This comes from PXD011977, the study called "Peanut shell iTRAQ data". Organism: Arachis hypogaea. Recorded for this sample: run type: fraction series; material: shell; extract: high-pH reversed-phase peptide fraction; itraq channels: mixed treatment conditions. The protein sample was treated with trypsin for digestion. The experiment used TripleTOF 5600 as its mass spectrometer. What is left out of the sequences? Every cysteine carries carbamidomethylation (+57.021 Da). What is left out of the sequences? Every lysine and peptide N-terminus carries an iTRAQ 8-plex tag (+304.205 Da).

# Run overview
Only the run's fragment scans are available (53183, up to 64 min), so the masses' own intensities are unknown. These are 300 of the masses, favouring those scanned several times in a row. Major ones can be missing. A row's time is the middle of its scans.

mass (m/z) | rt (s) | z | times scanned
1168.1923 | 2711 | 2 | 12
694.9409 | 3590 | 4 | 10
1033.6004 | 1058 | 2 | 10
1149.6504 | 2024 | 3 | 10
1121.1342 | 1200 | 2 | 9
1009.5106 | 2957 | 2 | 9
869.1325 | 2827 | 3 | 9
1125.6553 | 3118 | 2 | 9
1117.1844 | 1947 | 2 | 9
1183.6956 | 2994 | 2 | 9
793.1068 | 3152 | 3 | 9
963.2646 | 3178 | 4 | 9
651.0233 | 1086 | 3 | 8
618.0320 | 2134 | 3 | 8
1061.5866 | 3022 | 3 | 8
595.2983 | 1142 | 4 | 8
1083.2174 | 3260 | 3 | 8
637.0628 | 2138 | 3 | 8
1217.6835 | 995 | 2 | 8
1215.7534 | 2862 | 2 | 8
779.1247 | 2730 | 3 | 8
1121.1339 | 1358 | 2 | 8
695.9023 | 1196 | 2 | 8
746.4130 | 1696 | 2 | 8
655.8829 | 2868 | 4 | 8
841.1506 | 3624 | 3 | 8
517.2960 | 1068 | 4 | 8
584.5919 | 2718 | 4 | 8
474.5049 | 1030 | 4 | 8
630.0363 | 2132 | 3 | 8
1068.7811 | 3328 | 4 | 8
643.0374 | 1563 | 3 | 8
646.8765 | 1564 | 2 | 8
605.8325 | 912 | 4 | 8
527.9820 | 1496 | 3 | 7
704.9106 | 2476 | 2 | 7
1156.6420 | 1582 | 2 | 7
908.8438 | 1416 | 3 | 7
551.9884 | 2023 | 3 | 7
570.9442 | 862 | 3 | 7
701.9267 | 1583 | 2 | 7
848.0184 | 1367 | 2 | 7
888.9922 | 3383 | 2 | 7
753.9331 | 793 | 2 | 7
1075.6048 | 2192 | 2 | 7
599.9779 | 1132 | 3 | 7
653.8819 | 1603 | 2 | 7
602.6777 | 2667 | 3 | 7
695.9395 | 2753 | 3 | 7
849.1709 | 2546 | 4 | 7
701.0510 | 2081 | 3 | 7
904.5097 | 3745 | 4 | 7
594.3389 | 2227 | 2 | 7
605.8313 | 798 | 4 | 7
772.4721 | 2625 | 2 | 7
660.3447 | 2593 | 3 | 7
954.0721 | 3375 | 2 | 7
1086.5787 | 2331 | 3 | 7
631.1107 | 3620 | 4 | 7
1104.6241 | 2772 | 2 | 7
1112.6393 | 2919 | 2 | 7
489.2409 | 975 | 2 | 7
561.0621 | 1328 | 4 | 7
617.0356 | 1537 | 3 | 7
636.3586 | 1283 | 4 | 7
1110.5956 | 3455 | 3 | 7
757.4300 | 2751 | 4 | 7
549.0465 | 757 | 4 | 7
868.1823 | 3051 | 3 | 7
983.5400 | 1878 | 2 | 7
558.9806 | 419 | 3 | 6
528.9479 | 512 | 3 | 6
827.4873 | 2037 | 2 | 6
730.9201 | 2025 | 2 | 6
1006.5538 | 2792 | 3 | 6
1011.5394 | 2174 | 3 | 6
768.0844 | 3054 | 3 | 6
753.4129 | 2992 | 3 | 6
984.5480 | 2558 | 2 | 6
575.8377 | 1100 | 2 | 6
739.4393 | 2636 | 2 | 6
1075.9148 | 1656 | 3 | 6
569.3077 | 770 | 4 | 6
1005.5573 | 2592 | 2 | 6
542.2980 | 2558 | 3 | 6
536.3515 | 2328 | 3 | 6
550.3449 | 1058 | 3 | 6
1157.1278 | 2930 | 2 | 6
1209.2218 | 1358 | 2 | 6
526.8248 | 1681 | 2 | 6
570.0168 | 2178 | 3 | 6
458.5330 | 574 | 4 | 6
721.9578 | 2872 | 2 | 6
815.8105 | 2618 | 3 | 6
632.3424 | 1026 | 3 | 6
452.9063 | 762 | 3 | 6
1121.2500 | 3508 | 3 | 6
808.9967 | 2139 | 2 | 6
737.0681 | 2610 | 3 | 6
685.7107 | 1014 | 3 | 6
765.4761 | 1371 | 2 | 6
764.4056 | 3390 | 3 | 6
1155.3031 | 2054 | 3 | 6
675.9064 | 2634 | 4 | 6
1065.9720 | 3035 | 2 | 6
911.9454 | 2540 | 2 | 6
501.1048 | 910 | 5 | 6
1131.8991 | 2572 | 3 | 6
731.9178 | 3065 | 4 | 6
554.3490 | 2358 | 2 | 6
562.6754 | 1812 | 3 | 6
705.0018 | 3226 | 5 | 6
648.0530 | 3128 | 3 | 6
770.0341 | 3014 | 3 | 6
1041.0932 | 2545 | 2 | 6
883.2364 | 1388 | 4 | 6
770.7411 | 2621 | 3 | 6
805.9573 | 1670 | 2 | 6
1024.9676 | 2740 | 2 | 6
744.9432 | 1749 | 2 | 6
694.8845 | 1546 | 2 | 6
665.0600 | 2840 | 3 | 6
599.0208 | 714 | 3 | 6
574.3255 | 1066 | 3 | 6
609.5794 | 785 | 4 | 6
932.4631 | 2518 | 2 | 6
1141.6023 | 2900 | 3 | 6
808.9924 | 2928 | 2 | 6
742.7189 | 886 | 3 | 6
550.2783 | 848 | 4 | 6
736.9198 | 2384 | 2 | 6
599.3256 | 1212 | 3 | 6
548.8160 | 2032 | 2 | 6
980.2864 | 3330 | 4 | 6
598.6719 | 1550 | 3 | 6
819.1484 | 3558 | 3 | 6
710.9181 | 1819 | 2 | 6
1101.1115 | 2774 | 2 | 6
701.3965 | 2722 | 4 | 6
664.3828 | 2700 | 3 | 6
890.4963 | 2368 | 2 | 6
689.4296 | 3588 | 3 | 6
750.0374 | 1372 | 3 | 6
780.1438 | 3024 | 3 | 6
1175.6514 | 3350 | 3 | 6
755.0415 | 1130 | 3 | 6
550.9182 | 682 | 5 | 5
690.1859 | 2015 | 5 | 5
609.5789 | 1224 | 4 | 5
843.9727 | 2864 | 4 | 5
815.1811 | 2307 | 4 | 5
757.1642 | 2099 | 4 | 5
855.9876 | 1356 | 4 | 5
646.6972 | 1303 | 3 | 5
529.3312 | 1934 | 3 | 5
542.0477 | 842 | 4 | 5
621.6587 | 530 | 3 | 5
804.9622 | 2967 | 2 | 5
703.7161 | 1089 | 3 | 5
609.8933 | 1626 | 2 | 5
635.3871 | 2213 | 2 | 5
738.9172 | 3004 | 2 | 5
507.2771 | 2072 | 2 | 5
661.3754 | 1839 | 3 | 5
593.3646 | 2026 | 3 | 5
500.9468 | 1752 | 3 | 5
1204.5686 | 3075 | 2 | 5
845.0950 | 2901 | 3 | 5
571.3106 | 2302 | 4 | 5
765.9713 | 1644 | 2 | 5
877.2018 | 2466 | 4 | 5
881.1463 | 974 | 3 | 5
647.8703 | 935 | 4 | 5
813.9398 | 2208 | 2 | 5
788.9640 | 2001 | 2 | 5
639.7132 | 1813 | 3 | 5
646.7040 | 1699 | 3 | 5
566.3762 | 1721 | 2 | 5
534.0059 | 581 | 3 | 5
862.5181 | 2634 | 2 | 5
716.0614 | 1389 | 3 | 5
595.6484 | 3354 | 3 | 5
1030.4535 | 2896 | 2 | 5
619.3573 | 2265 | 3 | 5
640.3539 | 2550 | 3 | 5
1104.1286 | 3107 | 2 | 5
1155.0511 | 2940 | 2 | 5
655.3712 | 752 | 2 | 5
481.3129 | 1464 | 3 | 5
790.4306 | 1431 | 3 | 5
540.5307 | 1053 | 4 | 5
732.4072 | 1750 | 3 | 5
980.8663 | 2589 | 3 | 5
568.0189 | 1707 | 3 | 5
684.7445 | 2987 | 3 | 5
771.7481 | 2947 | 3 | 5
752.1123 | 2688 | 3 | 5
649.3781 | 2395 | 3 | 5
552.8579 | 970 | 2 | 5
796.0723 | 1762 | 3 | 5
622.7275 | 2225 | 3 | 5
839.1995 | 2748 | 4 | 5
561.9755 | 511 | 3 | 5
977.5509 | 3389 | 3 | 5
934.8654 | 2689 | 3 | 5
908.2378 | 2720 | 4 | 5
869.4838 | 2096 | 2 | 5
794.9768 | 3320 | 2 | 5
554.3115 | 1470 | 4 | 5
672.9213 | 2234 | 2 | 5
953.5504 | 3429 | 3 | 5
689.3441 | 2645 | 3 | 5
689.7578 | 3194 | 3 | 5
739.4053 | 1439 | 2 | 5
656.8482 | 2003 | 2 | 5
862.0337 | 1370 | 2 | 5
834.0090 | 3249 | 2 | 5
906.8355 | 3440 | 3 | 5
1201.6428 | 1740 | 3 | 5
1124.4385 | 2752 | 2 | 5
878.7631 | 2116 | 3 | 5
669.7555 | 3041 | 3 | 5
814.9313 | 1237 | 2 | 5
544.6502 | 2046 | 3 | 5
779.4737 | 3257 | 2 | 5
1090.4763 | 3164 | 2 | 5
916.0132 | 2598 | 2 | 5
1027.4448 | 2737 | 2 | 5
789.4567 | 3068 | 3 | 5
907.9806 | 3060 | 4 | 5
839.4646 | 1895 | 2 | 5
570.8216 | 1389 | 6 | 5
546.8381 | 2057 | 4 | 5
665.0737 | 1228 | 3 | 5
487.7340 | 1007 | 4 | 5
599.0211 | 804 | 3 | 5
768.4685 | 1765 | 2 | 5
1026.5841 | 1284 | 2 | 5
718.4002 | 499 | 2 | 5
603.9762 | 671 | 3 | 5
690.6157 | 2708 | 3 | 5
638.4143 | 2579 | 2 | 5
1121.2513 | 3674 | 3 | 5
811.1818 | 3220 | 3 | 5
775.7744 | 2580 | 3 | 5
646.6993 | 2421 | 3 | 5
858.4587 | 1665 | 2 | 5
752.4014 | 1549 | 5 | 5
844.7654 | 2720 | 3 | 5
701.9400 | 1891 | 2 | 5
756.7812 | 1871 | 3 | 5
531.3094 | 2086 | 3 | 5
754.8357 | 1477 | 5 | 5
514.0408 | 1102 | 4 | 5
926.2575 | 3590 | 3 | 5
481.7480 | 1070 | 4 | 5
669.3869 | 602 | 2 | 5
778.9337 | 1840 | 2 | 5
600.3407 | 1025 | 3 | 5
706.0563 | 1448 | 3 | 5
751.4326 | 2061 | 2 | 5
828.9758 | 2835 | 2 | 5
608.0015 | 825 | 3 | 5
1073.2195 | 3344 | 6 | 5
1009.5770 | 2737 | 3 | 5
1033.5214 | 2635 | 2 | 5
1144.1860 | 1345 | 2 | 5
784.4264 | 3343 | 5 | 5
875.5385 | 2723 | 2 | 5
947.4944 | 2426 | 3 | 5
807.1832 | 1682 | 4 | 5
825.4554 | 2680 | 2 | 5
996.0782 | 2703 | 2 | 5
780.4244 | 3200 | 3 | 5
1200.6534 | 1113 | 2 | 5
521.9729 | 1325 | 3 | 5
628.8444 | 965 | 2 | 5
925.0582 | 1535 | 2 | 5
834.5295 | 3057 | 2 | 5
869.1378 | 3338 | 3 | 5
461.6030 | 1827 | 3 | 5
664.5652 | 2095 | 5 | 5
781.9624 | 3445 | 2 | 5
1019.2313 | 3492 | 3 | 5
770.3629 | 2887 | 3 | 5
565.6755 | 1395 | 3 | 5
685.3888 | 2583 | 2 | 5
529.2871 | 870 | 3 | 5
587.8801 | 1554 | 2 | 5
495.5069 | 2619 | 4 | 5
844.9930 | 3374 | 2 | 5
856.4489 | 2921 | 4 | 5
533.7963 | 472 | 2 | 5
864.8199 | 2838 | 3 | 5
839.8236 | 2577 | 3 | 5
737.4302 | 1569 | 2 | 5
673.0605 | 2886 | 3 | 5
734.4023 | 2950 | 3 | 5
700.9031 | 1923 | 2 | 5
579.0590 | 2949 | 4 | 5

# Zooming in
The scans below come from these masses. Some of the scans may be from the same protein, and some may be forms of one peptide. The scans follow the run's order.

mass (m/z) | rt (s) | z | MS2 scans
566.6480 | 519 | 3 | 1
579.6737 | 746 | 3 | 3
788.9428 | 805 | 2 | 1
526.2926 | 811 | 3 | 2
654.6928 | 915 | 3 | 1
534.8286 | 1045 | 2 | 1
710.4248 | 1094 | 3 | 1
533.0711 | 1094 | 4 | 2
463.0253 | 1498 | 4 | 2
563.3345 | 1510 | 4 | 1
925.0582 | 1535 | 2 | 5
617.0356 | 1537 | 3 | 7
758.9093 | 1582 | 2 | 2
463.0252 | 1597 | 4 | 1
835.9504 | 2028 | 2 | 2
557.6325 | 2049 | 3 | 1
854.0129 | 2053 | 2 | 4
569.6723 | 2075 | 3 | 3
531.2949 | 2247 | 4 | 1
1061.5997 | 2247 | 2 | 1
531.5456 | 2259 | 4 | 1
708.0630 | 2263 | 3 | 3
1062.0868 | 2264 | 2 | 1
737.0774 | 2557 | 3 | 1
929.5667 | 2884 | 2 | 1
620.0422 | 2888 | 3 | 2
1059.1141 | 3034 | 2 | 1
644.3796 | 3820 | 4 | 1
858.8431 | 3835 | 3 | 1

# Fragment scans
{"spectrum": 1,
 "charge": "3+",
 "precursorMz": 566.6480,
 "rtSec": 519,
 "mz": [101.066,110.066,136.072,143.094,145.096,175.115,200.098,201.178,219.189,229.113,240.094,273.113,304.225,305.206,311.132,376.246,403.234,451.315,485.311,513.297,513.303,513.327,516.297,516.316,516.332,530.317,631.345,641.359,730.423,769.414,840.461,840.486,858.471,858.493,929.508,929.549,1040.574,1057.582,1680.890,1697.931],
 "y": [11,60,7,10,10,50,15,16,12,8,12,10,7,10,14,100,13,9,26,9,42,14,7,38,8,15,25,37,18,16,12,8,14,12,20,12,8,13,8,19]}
Fragment assignments:
y3 +IDR 403.234
y4 +I 516.316
y5 +D 631.345
y6 +V 730.423
y7 +Q 858.471
y8 +A 929.508
y9 +Q 1057.582
b1 +A 376.246
b2 +H 513.303
b3 +Q 641.359
b4 +Q 769.414
b5 +A 840.461
a2 485.311
p 1697.931
Candidate: AHQQAQVDIIDR, high, 99%
Protein: NADPH:adrenodoxin oxidoreductase, mitochondrial (Ahy_A03g014414, A0A445DXL1)

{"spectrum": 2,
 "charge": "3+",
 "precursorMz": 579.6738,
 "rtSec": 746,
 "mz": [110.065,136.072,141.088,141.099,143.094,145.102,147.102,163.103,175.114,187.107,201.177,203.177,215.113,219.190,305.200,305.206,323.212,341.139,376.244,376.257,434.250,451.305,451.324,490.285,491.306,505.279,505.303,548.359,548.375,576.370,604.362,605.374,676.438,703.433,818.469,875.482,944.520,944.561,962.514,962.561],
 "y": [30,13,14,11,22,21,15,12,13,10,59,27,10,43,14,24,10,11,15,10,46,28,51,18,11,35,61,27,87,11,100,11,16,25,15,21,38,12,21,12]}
Fragment assignments:
y1 +K 451.324
y2 +P 548.375
y4 +GA 676.438
b1 +E 434.250
b2 +A 505.303
b3 +V 604.362
b4 +V 703.433
b5 +N[Deamidated] 818.469
b6 +G 875.482
b7 +S 962.514
b7-H2O 944.520
a3 576.370
Candidate: EAVVN[Deamidated]GSVGAPK, high, 99%
Protein: isoleucine--tRNA ligase (Ahy_A05g024756, A0A445D7A9)

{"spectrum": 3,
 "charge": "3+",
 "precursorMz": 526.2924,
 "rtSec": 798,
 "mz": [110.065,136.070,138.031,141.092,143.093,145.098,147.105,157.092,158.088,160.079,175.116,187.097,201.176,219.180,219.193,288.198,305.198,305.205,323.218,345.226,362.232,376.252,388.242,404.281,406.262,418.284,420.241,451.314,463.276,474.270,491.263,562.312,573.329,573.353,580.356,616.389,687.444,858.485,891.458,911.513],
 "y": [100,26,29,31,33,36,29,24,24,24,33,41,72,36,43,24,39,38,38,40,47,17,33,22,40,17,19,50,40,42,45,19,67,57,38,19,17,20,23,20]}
Fragment assignments:
y1 +R 175.116
y3 +AV 345.226
y4 +E 474.270
y5 +V 573.329
b1 +G 362.232
b3 +EA 562.312
b7 891.458
y8-H2O++ 420.241
a2 463.276
Candidate: GEAGTGNIVEAVR, high, 99%
Protein: pyridoxal 5'-phosphate synthase (glutamine hydrolyzing) (Ahy_A10g051260, A0A444WX78)

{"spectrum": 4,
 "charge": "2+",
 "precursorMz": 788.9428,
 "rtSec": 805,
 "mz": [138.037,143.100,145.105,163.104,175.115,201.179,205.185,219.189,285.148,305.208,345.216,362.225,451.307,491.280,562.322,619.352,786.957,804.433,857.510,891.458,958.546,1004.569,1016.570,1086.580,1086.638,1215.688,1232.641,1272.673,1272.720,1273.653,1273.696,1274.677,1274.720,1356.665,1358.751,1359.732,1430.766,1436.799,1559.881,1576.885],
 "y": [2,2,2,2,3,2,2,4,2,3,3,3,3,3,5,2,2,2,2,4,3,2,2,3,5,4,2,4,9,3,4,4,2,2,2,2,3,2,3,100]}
Fragment assignments:
y9 958.546
y11 +AG 1086.580
b2 +GE 491.280
b3 +A 562.322
b4 +G 619.352
b7 +TGN 891.458
b10 +IVE 1232.641
Candidate: GEAGTGNIVEAVR, fairly high, 90%
Protein: pyridoxal 5'-phosphate synthase (glutamine hydrolyzing) (Ahy_A10g051260, A0A444WX78)

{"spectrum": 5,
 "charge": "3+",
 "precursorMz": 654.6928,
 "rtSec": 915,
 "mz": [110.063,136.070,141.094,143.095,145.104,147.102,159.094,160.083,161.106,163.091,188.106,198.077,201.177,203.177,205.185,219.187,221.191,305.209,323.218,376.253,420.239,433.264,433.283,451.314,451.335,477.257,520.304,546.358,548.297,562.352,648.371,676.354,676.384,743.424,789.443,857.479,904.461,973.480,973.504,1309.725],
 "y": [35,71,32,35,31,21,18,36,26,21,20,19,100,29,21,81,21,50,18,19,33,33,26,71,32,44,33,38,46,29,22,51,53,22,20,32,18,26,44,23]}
Fragment assignments:
y1 +K 451.314
y3 +YE 743.424
y4 +N 857.479
b1 +D 420.239
b2 +G 477.257
b3 +A 548.297
b4 +Q 676.354
b5 +I 789.443
b6 +D 904.461
y2-H2O 562.352
b7-H2O 973.480
a3 520.304
Candidate: DGAQIDSLNYEK with an M+1 precursor, fairly high, 95%
Protein: Purple acid phosphatase (Ahy_A08g040208, A0A445BYH7)

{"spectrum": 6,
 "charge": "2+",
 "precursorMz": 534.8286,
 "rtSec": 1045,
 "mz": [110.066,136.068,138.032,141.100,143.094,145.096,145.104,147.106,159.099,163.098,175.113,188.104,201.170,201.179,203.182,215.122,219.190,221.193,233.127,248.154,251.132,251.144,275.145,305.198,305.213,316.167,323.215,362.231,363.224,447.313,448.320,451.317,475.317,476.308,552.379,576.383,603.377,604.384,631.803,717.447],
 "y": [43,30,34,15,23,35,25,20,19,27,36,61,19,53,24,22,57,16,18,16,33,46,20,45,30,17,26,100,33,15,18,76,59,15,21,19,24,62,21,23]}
Fragment assignments: none
Candidate: no confident match

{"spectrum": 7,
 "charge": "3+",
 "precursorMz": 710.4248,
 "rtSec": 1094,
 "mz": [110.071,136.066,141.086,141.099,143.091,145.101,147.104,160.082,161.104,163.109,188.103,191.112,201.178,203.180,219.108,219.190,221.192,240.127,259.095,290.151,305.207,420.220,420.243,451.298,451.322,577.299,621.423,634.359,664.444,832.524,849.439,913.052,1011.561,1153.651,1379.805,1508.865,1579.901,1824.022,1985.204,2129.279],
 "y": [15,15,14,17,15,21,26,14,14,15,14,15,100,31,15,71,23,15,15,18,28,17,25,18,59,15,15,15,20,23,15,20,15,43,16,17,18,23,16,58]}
Fragment assignments:
y1 +K 451.322
y3 +AV 621.423
b1 +D 420.243
b5 1153.651
b7 +II 1379.805
b8 +E 1508.865
b9 +A 1579.901
p 2129.279
Candidate: DADKDIIEAVK, high, 99%
Protein: isoleucine--tRNA ligase (Ahy_A05g024756, A0A445D7A9)

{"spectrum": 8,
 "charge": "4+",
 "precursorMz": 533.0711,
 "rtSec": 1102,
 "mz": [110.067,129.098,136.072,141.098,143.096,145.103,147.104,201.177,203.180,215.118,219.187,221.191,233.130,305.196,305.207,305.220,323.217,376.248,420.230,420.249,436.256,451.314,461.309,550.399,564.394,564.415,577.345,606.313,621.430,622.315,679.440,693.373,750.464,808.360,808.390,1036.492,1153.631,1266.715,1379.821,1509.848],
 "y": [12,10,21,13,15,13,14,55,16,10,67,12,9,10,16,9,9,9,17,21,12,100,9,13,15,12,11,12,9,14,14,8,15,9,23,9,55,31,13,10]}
Same neutral mass as scan 7, at another charge and at about the same time. The peaks in common include scan 7's b5, b7, y1 and y3.
Fragment assignments:
y1 +K 451.314
y3 +AV 621.430
y4 +E 750.464
b3 +DAD 606.313
b5 +KD 1153.631
b6 +I 1266.715
b7 +I 1379.821
Candidate: DADKDIIEAVK, high, 98%
Protein: isoleucine--tRNA ligase (Ahy_A05g024756, A0A445D7A9)

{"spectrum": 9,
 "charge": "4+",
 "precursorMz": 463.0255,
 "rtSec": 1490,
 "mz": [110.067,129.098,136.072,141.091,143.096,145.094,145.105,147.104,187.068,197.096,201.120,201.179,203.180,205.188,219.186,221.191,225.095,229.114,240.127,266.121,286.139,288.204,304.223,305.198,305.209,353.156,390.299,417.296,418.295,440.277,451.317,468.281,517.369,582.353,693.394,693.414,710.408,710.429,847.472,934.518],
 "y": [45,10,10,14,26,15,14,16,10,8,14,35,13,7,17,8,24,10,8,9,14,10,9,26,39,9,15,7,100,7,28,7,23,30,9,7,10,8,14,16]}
Fragment assignments:
y1 +K 451.317
y2 +M 582.353
y3 +Q 710.408
y4 +H 847.472
y5 +S 934.518
b1 +I 418.295
b2 +V 517.369
y3-NH3 693.394
a1 390.299
internal VEG 286.139
internal SHQ 353.156
whole tag 305.209
Candidate: IVEGVLSHQMK, high, 99%
Protein: ERBB-3 BINDING PROTEIN 1 (Ahy_B04g071034, A0A444ZJQ9)

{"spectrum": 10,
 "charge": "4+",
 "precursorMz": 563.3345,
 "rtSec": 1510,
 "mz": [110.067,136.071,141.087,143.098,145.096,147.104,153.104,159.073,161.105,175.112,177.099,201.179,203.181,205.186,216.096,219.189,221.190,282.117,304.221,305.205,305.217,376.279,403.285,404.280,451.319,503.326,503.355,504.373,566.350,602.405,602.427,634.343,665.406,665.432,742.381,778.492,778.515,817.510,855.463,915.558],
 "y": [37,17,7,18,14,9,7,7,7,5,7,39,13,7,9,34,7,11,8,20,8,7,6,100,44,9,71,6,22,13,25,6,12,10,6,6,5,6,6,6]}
Fragment assignments:
y1 +K 451.319
y2 +D 566.350
y3 +V 665.406
y4 +L 778.492
y5 +H 915.558
b1 +V 404.280
b2 +V 503.355
b3 +V 602.427
b6 +TGG 817.510
a1 376.279
Candidate: VVVTGGAGFVGSHLVDK, high, 99%
Protein: UDP-glucuronic acid decarboxylase 1 (Ahy_A02g008074, A0A445EDP9)

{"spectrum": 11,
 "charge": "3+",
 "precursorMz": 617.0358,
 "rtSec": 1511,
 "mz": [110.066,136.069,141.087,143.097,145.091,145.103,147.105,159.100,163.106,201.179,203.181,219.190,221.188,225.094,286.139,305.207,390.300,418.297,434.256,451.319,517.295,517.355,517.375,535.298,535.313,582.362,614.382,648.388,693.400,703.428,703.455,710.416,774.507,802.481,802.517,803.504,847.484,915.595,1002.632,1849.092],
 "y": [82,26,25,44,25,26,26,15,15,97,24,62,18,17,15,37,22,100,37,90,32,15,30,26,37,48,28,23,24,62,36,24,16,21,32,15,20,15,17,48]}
The same neutral mass as scan 9, at another charge and at about the same time. The peaks in common include scan 9's b1, b2, y1, y2, y3 and y4.
Fragment assignments:
y1 +K 451.319
y2 +M 582.362
y3 +Q 710.416
y4 +H 847.484
b1 +I 418.297
b2 +V 517.355
b4 +EG 703.428
b6 +VL 915.595
b7 +S 1002.632
y3-NH3 693.400
a1 390.300
p 1849.092
internal VEG 286.139
Candidate: IVEGVLSHQMK, high, 99%
Protein: ERBB-3 BINDING PROTEIN 1 (Ahy_B04g071034, A0A444ZJQ9)

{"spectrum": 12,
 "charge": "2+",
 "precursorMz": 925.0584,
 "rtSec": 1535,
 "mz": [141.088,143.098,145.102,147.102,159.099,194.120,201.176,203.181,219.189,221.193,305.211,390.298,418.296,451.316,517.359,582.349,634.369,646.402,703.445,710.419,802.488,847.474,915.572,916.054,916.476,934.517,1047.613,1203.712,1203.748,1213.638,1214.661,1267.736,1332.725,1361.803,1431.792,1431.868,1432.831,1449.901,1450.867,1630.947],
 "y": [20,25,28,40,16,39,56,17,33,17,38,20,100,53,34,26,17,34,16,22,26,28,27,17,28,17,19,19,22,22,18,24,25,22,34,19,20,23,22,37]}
Same neutral mass as scan 11, in a different charge state and at about the same time. Shared peaks include that scan's b1, b2, y1, y2, y3 and y4.
Fragment assignments:
y1 +K 451.316
y2 +M 582.349
y3 +Q 710.419
y4 +H 847.474
y5 +S 934.517
y6 +L 1047.613
y9 +EGV 1332.725
y10 +V 1431.792
b1 +I 418.296
b2 +V 517.359
b3 +E 646.402
b5 +GV 802.488
b6 +L 915.572
b9 +SHQ 1267.736
b9++ 634.369
a1 390.298
p-H2O++ 916.054
whole tag 305.211
Candidate: IVEGVLSHQMK, high, 99%
Protein: ERBB-3 BINDING PROTEIN 1 (Ahy_B04g071034, A0A444ZJQ9)

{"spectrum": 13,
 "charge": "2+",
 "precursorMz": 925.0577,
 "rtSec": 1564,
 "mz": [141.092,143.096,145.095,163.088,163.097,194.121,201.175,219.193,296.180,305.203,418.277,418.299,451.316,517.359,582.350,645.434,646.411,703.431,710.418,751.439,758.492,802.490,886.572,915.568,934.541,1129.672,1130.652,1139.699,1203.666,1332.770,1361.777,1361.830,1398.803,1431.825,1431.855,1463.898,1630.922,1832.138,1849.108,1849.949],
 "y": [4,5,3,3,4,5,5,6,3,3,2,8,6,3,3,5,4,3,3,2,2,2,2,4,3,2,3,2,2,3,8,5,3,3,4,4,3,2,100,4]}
The same precursor as scan 12 and at about the same time. The peaks in common include scan 12's b1, b2, b3, b5, b6, y1, y2 and y3.
Fragment assignments:
y1 +K 451.316
y2 +M 582.350
y3 +Q 710.418
y8 1203.666
b1 +I 418.299
b2 +V 517.359
b3 +E 646.411
b4 +G 703.431
b5 +V 802.490
b6 +L 915.568
Candidate: IVEGVLSHQMK, high, 99%
Protein: ERBB-3 BINDING PROTEIN 1 (Ahy_B04g071034, A0A444ZJQ9)

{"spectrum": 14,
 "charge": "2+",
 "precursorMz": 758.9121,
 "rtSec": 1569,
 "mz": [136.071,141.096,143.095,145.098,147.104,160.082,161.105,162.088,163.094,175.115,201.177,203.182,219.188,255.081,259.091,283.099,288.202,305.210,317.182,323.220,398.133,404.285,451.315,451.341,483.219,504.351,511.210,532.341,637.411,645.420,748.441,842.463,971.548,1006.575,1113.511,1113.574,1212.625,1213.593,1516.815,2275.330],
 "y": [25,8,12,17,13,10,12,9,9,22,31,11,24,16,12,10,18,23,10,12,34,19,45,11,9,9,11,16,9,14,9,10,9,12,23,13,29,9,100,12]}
Fragment assignments:
y2 +IR 288.202
y8 1113.511
b1 +V 404.285
b2 +Q 532.341
b4 +FY 842.463
a2 504.351
whole tag 305.210
Candidate: VQFYEEEIR, medium, 65%
Protein: Purple acid phosphatase (Ahy_A08g040208, A0A445BYH7), if the peptide is right

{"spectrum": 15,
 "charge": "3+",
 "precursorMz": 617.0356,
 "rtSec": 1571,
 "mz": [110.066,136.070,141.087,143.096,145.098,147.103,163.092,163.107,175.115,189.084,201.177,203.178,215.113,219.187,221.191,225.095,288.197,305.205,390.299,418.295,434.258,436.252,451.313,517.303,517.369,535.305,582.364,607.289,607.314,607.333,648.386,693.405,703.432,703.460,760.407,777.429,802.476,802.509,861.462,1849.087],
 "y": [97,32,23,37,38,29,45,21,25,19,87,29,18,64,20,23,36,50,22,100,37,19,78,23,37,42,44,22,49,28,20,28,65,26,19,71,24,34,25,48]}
Same precursor as scan 11. Recurring here: that scan's b1, b4, y1 and y2.
Fragment assignments:
y1 +K 451.313
y2 +M 582.364
b1 +I 418.295
b2 +V 517.369
b4 +EG 703.432
b5 +V 802.509
y3-NH3 693.405
a1 390.299
p 1849.087
Candidate: IVEGVLSHQMK, high, 99%
Protein: ERBB-3 BINDING PROTEIN 1 (Ahy_B04g071034, A0A444ZJQ9)

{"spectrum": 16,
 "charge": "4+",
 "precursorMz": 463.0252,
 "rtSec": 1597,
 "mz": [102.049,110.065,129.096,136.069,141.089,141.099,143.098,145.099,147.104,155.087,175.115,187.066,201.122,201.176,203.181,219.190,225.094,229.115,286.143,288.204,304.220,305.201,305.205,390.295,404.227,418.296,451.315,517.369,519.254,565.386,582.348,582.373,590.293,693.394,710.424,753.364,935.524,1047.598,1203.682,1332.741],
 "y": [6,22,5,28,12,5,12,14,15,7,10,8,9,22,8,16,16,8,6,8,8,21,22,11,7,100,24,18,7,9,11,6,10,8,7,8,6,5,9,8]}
The same precursor as scan 9, but 2 min later. The peaks in common include that scan's b1, b2, y1, y2 and y3.
Fragment assignments:
y1 +K 451.315
y2 +M 582.348
y3 +Q 710.424
y6 +LSH 1047.598
y8 +GV 1203.682
y9 +E 1332.741
b1 +I 418.296
b2 +V 517.369
y3-NH3 693.394
a1 390.295
internal VEG 286.143
Candidate: IVEGVLSHQMK, high, 99%
Protein: ERBB-3 BINDING PROTEIN 1 (Ahy_B04g071034, A0A444ZJQ9)

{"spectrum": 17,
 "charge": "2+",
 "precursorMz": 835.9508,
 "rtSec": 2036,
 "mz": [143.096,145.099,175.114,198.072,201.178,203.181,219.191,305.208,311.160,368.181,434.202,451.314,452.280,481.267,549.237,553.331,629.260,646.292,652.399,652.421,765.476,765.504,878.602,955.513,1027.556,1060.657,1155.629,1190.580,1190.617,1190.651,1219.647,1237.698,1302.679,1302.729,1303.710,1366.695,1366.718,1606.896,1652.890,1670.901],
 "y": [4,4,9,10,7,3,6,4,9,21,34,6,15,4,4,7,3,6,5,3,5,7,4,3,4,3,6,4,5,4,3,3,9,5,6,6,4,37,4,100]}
Fragment assignments:
y4 434.202
y5 +N[Deamidated] 549.237
b1 +F 452.280
b2 +T 553.331
b3 +V 652.399
b4 +L 765.476
b8 1237.698
y6-NH3 629.260
b8-H2O 1219.647
Candidate: FTVLLM[Oxidation]PN[Deamidated]GSDR, high, 99%
Protein: ERBB-3 BINDING PROTEIN 1 (Ahy_B04g071034, A0A444ZJQ9)

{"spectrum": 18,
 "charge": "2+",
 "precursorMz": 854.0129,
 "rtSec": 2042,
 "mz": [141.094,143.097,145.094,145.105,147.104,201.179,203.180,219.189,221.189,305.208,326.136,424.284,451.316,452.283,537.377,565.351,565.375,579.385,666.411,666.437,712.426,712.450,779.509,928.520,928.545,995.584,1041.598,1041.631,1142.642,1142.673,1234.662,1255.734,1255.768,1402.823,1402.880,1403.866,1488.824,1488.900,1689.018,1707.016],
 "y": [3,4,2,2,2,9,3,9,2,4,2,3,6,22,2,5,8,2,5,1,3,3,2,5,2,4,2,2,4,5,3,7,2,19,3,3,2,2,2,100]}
Fragment assignments:
y1 +K 451.316
y2 +Q 579.385
y3 +S 666.411
y4 +I 779.509
y6 +SE 995.584
y7 +F 1142.642
y8 +I 1255.734
b1 +F 452.283
b2 +I 565.375
b3 +F 712.426
b5 +SE 928.520
b6 +I 1041.598
a1 424.284
a2 537.377
Candidate: FIFSEISQK, high, 99%
Protein: ERBB-3 BINDING PROTEIN 1 (Ahy_B04g071034, A0A444ZJQ9)

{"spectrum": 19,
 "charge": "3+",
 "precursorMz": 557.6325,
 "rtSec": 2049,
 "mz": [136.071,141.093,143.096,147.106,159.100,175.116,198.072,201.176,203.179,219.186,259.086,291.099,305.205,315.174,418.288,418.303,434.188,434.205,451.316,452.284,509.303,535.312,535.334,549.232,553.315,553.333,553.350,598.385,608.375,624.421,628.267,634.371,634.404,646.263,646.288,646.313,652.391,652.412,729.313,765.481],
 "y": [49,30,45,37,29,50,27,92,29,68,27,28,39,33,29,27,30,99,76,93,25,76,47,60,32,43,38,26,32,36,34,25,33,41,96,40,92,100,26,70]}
Same neutral mass as scan 17, in a different charge state and at about the same time. Recurring here: that scan's b1, b2, b3, b4, y4 and y5.
Fragment assignments:
y1 +R 175.116
y4 +GSD 434.205
y5 +N[Deamidated] 549.232
y6 +P 646.288
b1 +F 452.284
b2 +T 553.333
b3 +V 652.391
b4 +L 765.481
y6-H2O 628.267
b2-H2O 535.312
Candidate: FTVLLM[Oxidation]PN[Deamidated]GSDR, high, 98%
Protein: ERBB-3 BINDING PROTEIN 1 (Ahy_B04g071034, A0A444ZJQ9)

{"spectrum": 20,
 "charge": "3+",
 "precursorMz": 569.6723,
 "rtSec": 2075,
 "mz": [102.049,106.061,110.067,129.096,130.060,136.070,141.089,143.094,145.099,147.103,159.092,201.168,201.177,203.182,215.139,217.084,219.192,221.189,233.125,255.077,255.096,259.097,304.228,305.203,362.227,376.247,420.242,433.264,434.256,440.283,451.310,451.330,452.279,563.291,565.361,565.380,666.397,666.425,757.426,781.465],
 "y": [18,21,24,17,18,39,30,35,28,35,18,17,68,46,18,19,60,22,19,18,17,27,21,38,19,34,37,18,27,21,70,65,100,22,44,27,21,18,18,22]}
Same neutral mass as scan 18, at another charge. The peaks in common include scan 18's b1, b2, y1 and y3.
Fragment assignments:
y1 +K 451.310
y3 +SQ 666.397
b1 +F 452.279
b2 +I 565.361
b4-H2O 781.465
Candidate: FIFSEISQK, fairly high, 95%
Protein: ERBB-3 BINDING PROTEIN 1 (Ahy_B04g071034, A0A444ZJQ9)

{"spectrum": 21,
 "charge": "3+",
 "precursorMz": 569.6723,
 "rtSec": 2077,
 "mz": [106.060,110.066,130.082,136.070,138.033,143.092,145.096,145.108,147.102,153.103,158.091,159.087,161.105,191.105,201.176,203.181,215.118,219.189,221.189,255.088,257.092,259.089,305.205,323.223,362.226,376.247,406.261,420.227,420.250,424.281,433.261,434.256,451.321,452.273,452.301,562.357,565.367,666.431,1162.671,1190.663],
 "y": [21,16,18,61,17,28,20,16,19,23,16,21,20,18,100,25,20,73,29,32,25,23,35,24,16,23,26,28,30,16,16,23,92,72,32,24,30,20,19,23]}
Same precursor as scan 20 and at about the same time. The peaks in common include scan 20's b1, b2 and y1.
Fragment assignments:
y1 +K 451.321
b1 +F 452.273
b2 +I 565.367
y2-NH3 562.357
a1 424.281
Candidate: FIFSEISQK, fairly high, 90%
Protein: ERBB-3 BINDING PROTEIN 1 (Ahy_B04g071034, A0A444ZJQ9)

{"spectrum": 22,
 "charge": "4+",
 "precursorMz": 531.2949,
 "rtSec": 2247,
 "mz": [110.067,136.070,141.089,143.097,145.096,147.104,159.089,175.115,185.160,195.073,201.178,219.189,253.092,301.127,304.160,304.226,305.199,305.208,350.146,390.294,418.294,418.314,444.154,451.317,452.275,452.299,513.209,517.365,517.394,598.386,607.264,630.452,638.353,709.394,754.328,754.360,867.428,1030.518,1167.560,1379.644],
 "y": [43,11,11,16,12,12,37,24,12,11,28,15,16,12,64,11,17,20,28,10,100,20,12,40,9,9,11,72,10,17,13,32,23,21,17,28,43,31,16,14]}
Fragment assignments:
y2 +ER 304.160
y5 +TSD 607.264
y6 +F 754.328
y7 +I 867.428
y9 +HY 1167.560
y11 +PD 1379.644
b1 +L 418.294
b2 +V 517.365
b3 +I 630.452
a1 390.294
internal DH 253.092
internal HY 301.127
internal PDH 350.146
internal PDHY 513.209
Candidate: LVIIPDHYIFTSDER, high, 99%
Protein: Aconitase/3-isopropylmalate dehydratase large subunit alpha/beta/alpha domain-containing protein (Ahy_A08g041269, A0A445C252)

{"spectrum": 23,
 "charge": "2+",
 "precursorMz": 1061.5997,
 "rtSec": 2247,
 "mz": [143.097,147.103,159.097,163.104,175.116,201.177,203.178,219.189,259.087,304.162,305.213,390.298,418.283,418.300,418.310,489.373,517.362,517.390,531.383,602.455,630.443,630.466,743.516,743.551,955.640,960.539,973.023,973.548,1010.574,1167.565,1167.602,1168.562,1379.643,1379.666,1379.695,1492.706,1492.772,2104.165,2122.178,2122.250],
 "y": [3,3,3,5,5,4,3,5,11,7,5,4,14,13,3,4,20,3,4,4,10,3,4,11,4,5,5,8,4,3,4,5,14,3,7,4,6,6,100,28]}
The same neutral mass as scan 22, in a different charge state and at about the same time. The peaks in common include scan 22's b1, b2, b3, y2, y9 and y11.
Fragment assignments:
y1 +R 175.116
y2 +E 304.162
y9 1167.565
y11 +PD 1379.643
y12 +I 1492.706
b1 +L 418.300
b2 +V 517.362
b3 +I 630.443
a1 390.298
a2 489.373
a3 602.455
whole tag 305.213
Candidate: LVIIPDHYIFTSDER, high, 99%
Protein: Aconitase/3-isopropylmalate dehydratase large subunit alpha/beta/alpha domain-containing protein (Ahy_A08g041269, A0A445C252)

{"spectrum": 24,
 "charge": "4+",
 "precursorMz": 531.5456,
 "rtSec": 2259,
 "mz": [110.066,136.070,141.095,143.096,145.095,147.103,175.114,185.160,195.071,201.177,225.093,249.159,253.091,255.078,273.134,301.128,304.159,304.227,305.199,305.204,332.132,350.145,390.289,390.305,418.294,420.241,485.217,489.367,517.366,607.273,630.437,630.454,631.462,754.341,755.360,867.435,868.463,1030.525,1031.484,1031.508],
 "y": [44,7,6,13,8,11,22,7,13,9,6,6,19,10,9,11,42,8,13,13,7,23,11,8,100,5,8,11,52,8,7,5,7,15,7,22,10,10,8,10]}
Fragment assignments:
y2 +ER 304.159
y5 +TSD 607.273
y6 +F 754.341
y7 +I 867.435
b1 +L 418.294
b2 +V 517.366
b3 +I 630.454
a1 390.305
a2 489.367
internal PDH 350.145
b3 isotope 631.462
Candidate: LVIIPDHYIFTSDER with an M+1 precursor, high, 99%
Protein: Aconitase/3-isopropylmalate dehydratase large subunit alpha/beta/alpha domain-containing protein (Ahy_A08g041269, A0A445C252)

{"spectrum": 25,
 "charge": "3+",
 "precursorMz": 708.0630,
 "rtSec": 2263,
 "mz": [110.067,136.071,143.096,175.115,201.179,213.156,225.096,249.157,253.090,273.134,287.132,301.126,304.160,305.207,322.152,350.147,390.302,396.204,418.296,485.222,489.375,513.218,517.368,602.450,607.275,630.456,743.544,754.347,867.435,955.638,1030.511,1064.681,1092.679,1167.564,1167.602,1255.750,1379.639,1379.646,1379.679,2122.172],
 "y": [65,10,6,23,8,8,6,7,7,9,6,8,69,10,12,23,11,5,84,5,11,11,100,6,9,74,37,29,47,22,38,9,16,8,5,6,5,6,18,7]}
The same neutral mass as scan 22, at another charge and at about the same time. The peaks in common include that scan's b1, b2, b3, y2, y5, y7, y9 and y11.
Fragment assignments:
y2 +ER 304.160
y5 +TSD 607.275
y6 +F 754.347
y7 +I 867.435
y8 +Y 1030.511
y9 +H 1167.564
y11 +PD 1379.639
b1 +L 418.296
b2 +V 517.368
b3 +I 630.456
b4 +I 743.544
b6 +PD 955.638
b7 +H 1092.679
b8 +Y 1255.750
y2-NH3 287.132
a1 390.302
a2 489.375
a3 602.450
p 2122.172
internal PDH 350.147
internal PDHY 513.218
Candidate: LVIIPDHYIFTSDER, high, 99%
Protein: Aconitase/3-isopropylmalate dehydratase large subunit alpha/beta/alpha domain-containing protein (Ahy_A08g041269, A0A445C252)

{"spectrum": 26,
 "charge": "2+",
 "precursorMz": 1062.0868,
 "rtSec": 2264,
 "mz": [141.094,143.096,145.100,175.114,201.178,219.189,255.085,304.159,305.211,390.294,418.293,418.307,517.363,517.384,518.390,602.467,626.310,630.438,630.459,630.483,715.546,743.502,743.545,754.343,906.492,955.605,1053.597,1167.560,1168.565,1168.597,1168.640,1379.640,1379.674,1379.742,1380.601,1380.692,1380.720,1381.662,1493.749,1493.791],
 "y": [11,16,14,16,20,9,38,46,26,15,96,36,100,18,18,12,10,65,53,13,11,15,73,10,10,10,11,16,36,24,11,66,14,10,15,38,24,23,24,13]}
Fragment assignments:
y2 +ER 304.159
y6 754.343
y9 +HYI 1167.560
y11 +PD 1379.640
b1 +L 418.293
b2 +V 517.363
b3 +I 630.459
b4 +I 743.545
b6 +PD 955.605
a3 602.467
a4 715.546
y9 isotope 1168.565
Candidate: LVIIPDHYIFTSDER with an M+1 precursor, high, 99%
Protein: Aconitase/3-isopropylmalate dehydratase large subunit alpha/beta/alpha domain-containing protein (Ahy_A08g041269, A0A445C252)

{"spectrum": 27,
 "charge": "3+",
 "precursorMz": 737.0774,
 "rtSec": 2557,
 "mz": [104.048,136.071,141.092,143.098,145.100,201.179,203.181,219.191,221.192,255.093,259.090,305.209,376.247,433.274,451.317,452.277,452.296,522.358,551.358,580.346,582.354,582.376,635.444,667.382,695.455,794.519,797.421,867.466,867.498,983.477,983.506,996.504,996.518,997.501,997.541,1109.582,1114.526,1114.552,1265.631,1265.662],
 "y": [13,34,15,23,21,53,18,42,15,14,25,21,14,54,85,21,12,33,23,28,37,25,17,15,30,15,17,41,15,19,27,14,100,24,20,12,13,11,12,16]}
Fragment assignments:
y1 +K 451.317
y2 +A 522.358
y3 +L 635.444
b1 +F 452.277
b2 +V 551.358
b4 +MD 797.421
b6 +GE 983.477
b7 +M 1114.526
Candidate: FVMDGEMPSYLLAK, high, 98%
Protein: Aconitase/3-isopropylmalate dehydratase large subunit alpha/beta/alpha domain-containing protein (Ahy_A08g041269, A0A445C252)

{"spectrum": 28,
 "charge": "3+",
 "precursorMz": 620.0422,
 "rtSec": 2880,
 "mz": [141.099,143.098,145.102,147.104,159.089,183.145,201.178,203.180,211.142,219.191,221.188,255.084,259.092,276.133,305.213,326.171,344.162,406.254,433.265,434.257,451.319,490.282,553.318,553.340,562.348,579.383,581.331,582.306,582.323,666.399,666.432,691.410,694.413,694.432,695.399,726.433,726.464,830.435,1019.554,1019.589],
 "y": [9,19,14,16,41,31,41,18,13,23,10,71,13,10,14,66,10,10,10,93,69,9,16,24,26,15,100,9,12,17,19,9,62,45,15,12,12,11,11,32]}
Fragment assignments:
y1 +K 451.319
y2 +Q 579.383
y3 +F 726.433
b1 +E 434.257
b2 +F 581.331
b3 +I 694.413
b6 +PLD 1019.554
y2-NH3 562.348
a1 406.254
a2 553.318
internal PLD 326.171
whole tag 305.213
Candidate: EFIPLDIFQK, high, 99%
Protein: Protein TIC 214 (ycf1, A0A1C7D2B7)

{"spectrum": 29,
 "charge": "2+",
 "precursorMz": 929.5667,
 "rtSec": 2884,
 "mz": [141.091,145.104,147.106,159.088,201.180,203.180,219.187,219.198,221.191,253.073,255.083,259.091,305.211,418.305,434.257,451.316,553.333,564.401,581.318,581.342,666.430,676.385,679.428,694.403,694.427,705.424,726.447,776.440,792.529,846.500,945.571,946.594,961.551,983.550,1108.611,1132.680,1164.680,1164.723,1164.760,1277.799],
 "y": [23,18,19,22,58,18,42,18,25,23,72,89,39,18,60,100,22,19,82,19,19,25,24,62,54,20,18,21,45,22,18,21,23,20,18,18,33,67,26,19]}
Same neutral mass as scan 28, at another charge and at about the same time. Shared peaks include scan 28's b1, b2, b3, y1 and y3.
Fragment assignments:
y1 +K 451.316
y3 +FQ 726.447
y7 1164.680
y8 +I 1277.799
b1 +E 434.257
b2 +F 581.318
b3 +I 694.403
b3-H2O 676.385
a2 553.333
whole tag 305.211
Candidate: EFIPLDIFQK, high, 99%
Protein: Protein TIC 214 (ycf1, A0A1C7D2B7)

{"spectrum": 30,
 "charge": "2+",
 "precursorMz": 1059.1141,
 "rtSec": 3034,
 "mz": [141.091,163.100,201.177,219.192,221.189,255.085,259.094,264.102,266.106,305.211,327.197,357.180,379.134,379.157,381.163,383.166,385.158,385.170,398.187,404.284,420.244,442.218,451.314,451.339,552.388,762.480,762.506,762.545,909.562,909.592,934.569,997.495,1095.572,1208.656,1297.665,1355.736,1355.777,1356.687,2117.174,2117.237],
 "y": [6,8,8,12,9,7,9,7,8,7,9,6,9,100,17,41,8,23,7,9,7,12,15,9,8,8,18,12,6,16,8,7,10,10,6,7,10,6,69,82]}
Fragment assignments: none
Candidate: unidentified

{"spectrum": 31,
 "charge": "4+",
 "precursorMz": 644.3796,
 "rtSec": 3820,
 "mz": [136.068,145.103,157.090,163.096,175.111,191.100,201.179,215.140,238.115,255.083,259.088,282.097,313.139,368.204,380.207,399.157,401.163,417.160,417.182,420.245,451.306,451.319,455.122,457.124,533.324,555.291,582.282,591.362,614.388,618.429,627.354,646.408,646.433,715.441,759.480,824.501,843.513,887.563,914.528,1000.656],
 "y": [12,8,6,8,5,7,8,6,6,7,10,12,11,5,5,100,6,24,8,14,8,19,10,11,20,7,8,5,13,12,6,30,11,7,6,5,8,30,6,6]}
Fragment assignments:
y1 +K 451.319
y2 +Y 614.388
y3 +T 715.441
y6 +AGA 914.528
b1 +D 420.245
b2 +L 533.324
b3 +I 646.408
b4 +L 759.480
b5 +Q 887.563
Candidate: DLILQIIGEITM[Oxidation]AGATYK, high, 99%
Protein: Aconitase/3-isopropylmalate dehydratase large subunit alpha/beta/alpha domain-containing protein (Ahy_A08g041269, A0A445C252)

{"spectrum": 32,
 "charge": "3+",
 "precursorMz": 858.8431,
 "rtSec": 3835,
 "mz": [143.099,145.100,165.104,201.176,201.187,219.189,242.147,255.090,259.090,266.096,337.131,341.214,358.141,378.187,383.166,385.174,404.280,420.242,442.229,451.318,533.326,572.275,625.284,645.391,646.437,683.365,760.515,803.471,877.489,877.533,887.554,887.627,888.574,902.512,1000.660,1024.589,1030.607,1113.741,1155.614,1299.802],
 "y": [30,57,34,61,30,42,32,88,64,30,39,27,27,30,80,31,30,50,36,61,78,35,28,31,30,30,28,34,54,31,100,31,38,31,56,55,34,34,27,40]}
Same neutral mass as scan 31, at another charge and at about the same time. The peaks in common include that scan's b1, b2, b5 and y1.
Fragment assignments:
y1 +K 451.318
b1 +D 420.242
b2 +L 533.326
b5 +ILQ 887.554
b6 +I 1000.660
b7 +I 1113.741
b9 +GE 1299.802
Candidate: DLILQIIGEITM[Oxidation]AGATYK, fairly high, 90%
Protein: Aconitase/3-isopropylmalate dehydratase large subunit alpha/beta/alpha domain-containing protein (Ahy_A08g041269, A0A445C252)

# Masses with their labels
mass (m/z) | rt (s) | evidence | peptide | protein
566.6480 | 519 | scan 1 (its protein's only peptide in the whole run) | AHQQAQVDIIDR | NADPH:adrenodoxin oxidoreductase, mitochondrial (A0A445DXL1) (rests on one peptide)
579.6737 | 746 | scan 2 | EAVVN[Deamidated]GSVGAPK | isoleucine--tRNA ligase (A0A445D7A9)
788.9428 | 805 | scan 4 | GEAGTGNIVEAVR | pyridoxal 5'-phosphate synthase (glutamine hydrolyzing) (A0A444WX78)
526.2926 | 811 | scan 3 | GEAGTGNIVEAVR | pyridoxal 5'-phosphate synthase (glutamine hydrolyzing) (A0A444WX78)
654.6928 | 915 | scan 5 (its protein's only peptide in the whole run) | DGAQIDSLNYEK with an M+1 precursor | Purple acid phosphatase (A0A445BYH7) (rests on one peptide)
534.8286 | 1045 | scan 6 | unassigned | -
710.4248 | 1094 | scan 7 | DADKDIIEAVK | isoleucine--tRNA ligase (A0A445D7A9)
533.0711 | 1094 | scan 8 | DADKDIIEAVK | isoleucine--tRNA ligase (A0A445D7A9)
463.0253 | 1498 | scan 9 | IVEGVLSHQMK | ERBB-3 BINDING PROTEIN 1 (A0A444ZJQ9)
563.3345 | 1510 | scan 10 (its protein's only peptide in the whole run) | VVVTGGAGFVGSHLVDK | UDP-glucuronic acid decarboxylase 1 (A0A445EDP9) (rests on one peptide)
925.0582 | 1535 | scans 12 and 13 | IVEGVLSHQMK | ERBB-3 BINDING PROTEIN 1 (A0A444ZJQ9)
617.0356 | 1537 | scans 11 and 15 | IVEGVLSHQMK | ERBB-3 BINDING PROTEIN 1 (A0A444ZJQ9)
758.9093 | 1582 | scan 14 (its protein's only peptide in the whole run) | VQFYEEEIR (uncertain) | Purple acid phosphatase (A0A445BYH7), if the peptide is right (rests on one peptide)
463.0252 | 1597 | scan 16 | IVEGVLSHQMK | ERBB-3 BINDING PROTEIN 1 (A0A444ZJQ9)
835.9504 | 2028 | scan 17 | FTVLLM[Oxidation]PN[Deamidated]GSDR | ERBB-3 BINDING PROTEIN 1 (A0A444ZJQ9)
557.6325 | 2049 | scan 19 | FTVLLM[Oxidation]PN[Deamidated]GSDR | ERBB-3 BINDING PROTEIN 1 (A0A444ZJQ9)
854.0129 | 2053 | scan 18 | FIFSEISQK | ERBB-3 BINDING PROTEIN 1 (A0A444ZJQ9)
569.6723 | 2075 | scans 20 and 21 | FIFSEISQK | ERBB-3 BINDING PROTEIN 1 (A0A444ZJQ9)
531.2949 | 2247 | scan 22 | LVIIPDHYIFTSDER | Aconitase/3-isopropylmalate dehydratase large subunit alpha/beta/alpha domain-containing protein (A0A445C252)
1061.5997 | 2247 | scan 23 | LVIIPDHYIFTSDER | Aconitase/3-isopropylmalate dehydratase large subunit alpha/beta/alpha domain-containing protein (A0A445C252)
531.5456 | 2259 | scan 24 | LVIIPDHYIFTSDER with an M+1 precursor | Aconitase/3-isopropylmalate dehydratase large subunit alpha/beta/alpha domain-containing protein (A0A445C252)
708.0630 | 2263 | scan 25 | LVIIPDHYIFTSDER | Aconitase/3-isopropylmalate dehydratase large subunit alpha/beta/alpha domain-containing protein (A0A445C252)
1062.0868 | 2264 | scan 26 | LVIIPDHYIFTSDER with an M+1 precursor | Aconitase/3-isopropylmalate dehydratase large subunit alpha/beta/alpha domain-containing protein (A0A445C252)
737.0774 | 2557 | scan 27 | FVMDGEMPSYLLAK | Aconitase/3-isopropylmalate dehydratase large subunit alpha/beta/alpha domain-containing protein (A0A445C252)
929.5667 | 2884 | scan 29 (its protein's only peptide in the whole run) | EFIPLDIFQK | ycf1 (rests on one peptide)
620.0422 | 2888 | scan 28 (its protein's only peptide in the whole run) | EFIPLDIFQK | ycf1 (rests on one peptide)
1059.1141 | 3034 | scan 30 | unassigned | -
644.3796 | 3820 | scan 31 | DLILQIIGEITM[Oxidation]AGATYK | Aconitase/3-isopropylmalate dehydratase large subunit alpha/beta/alpha domain-containing protein (A0A445C252)
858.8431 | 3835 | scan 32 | DLILQIIGEITM[Oxidation]AGATYK | Aconitase/3-isopropylmalate dehydratase large subunit alpha/beta/alpha domain-containing protein (A0A445C252)

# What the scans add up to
- Scans 2, 7 and 8: 2 peptides of isoleucine--tRNA ligase (Ahy_A05g024756, A0A445D7A9). These scans cover residues 275-286 and 404-414 of its 1195 residues.
- Scans 9, 11, 12, 13, 15, 16, 17, 18, 19, 20 and 21: 3 peptides of ERBB-3 BINDING PROTEIN 1 (Ahy_B04g071034, A0A444ZJQ9). These scans cover residues 179-189, 261-269 and 317-328 of its 391 residues.
- Scans 22, 23, 24, 25, 26, 27, 31 and 32: 3 peptides of Aconitase/3-isopropylmalate dehydratase large subunit alpha/beta/alpha domain-containing protein (Ahy_A08g041269, A0A445C252). These scans cover residues 129-143 and 242-273 of its 537 residues.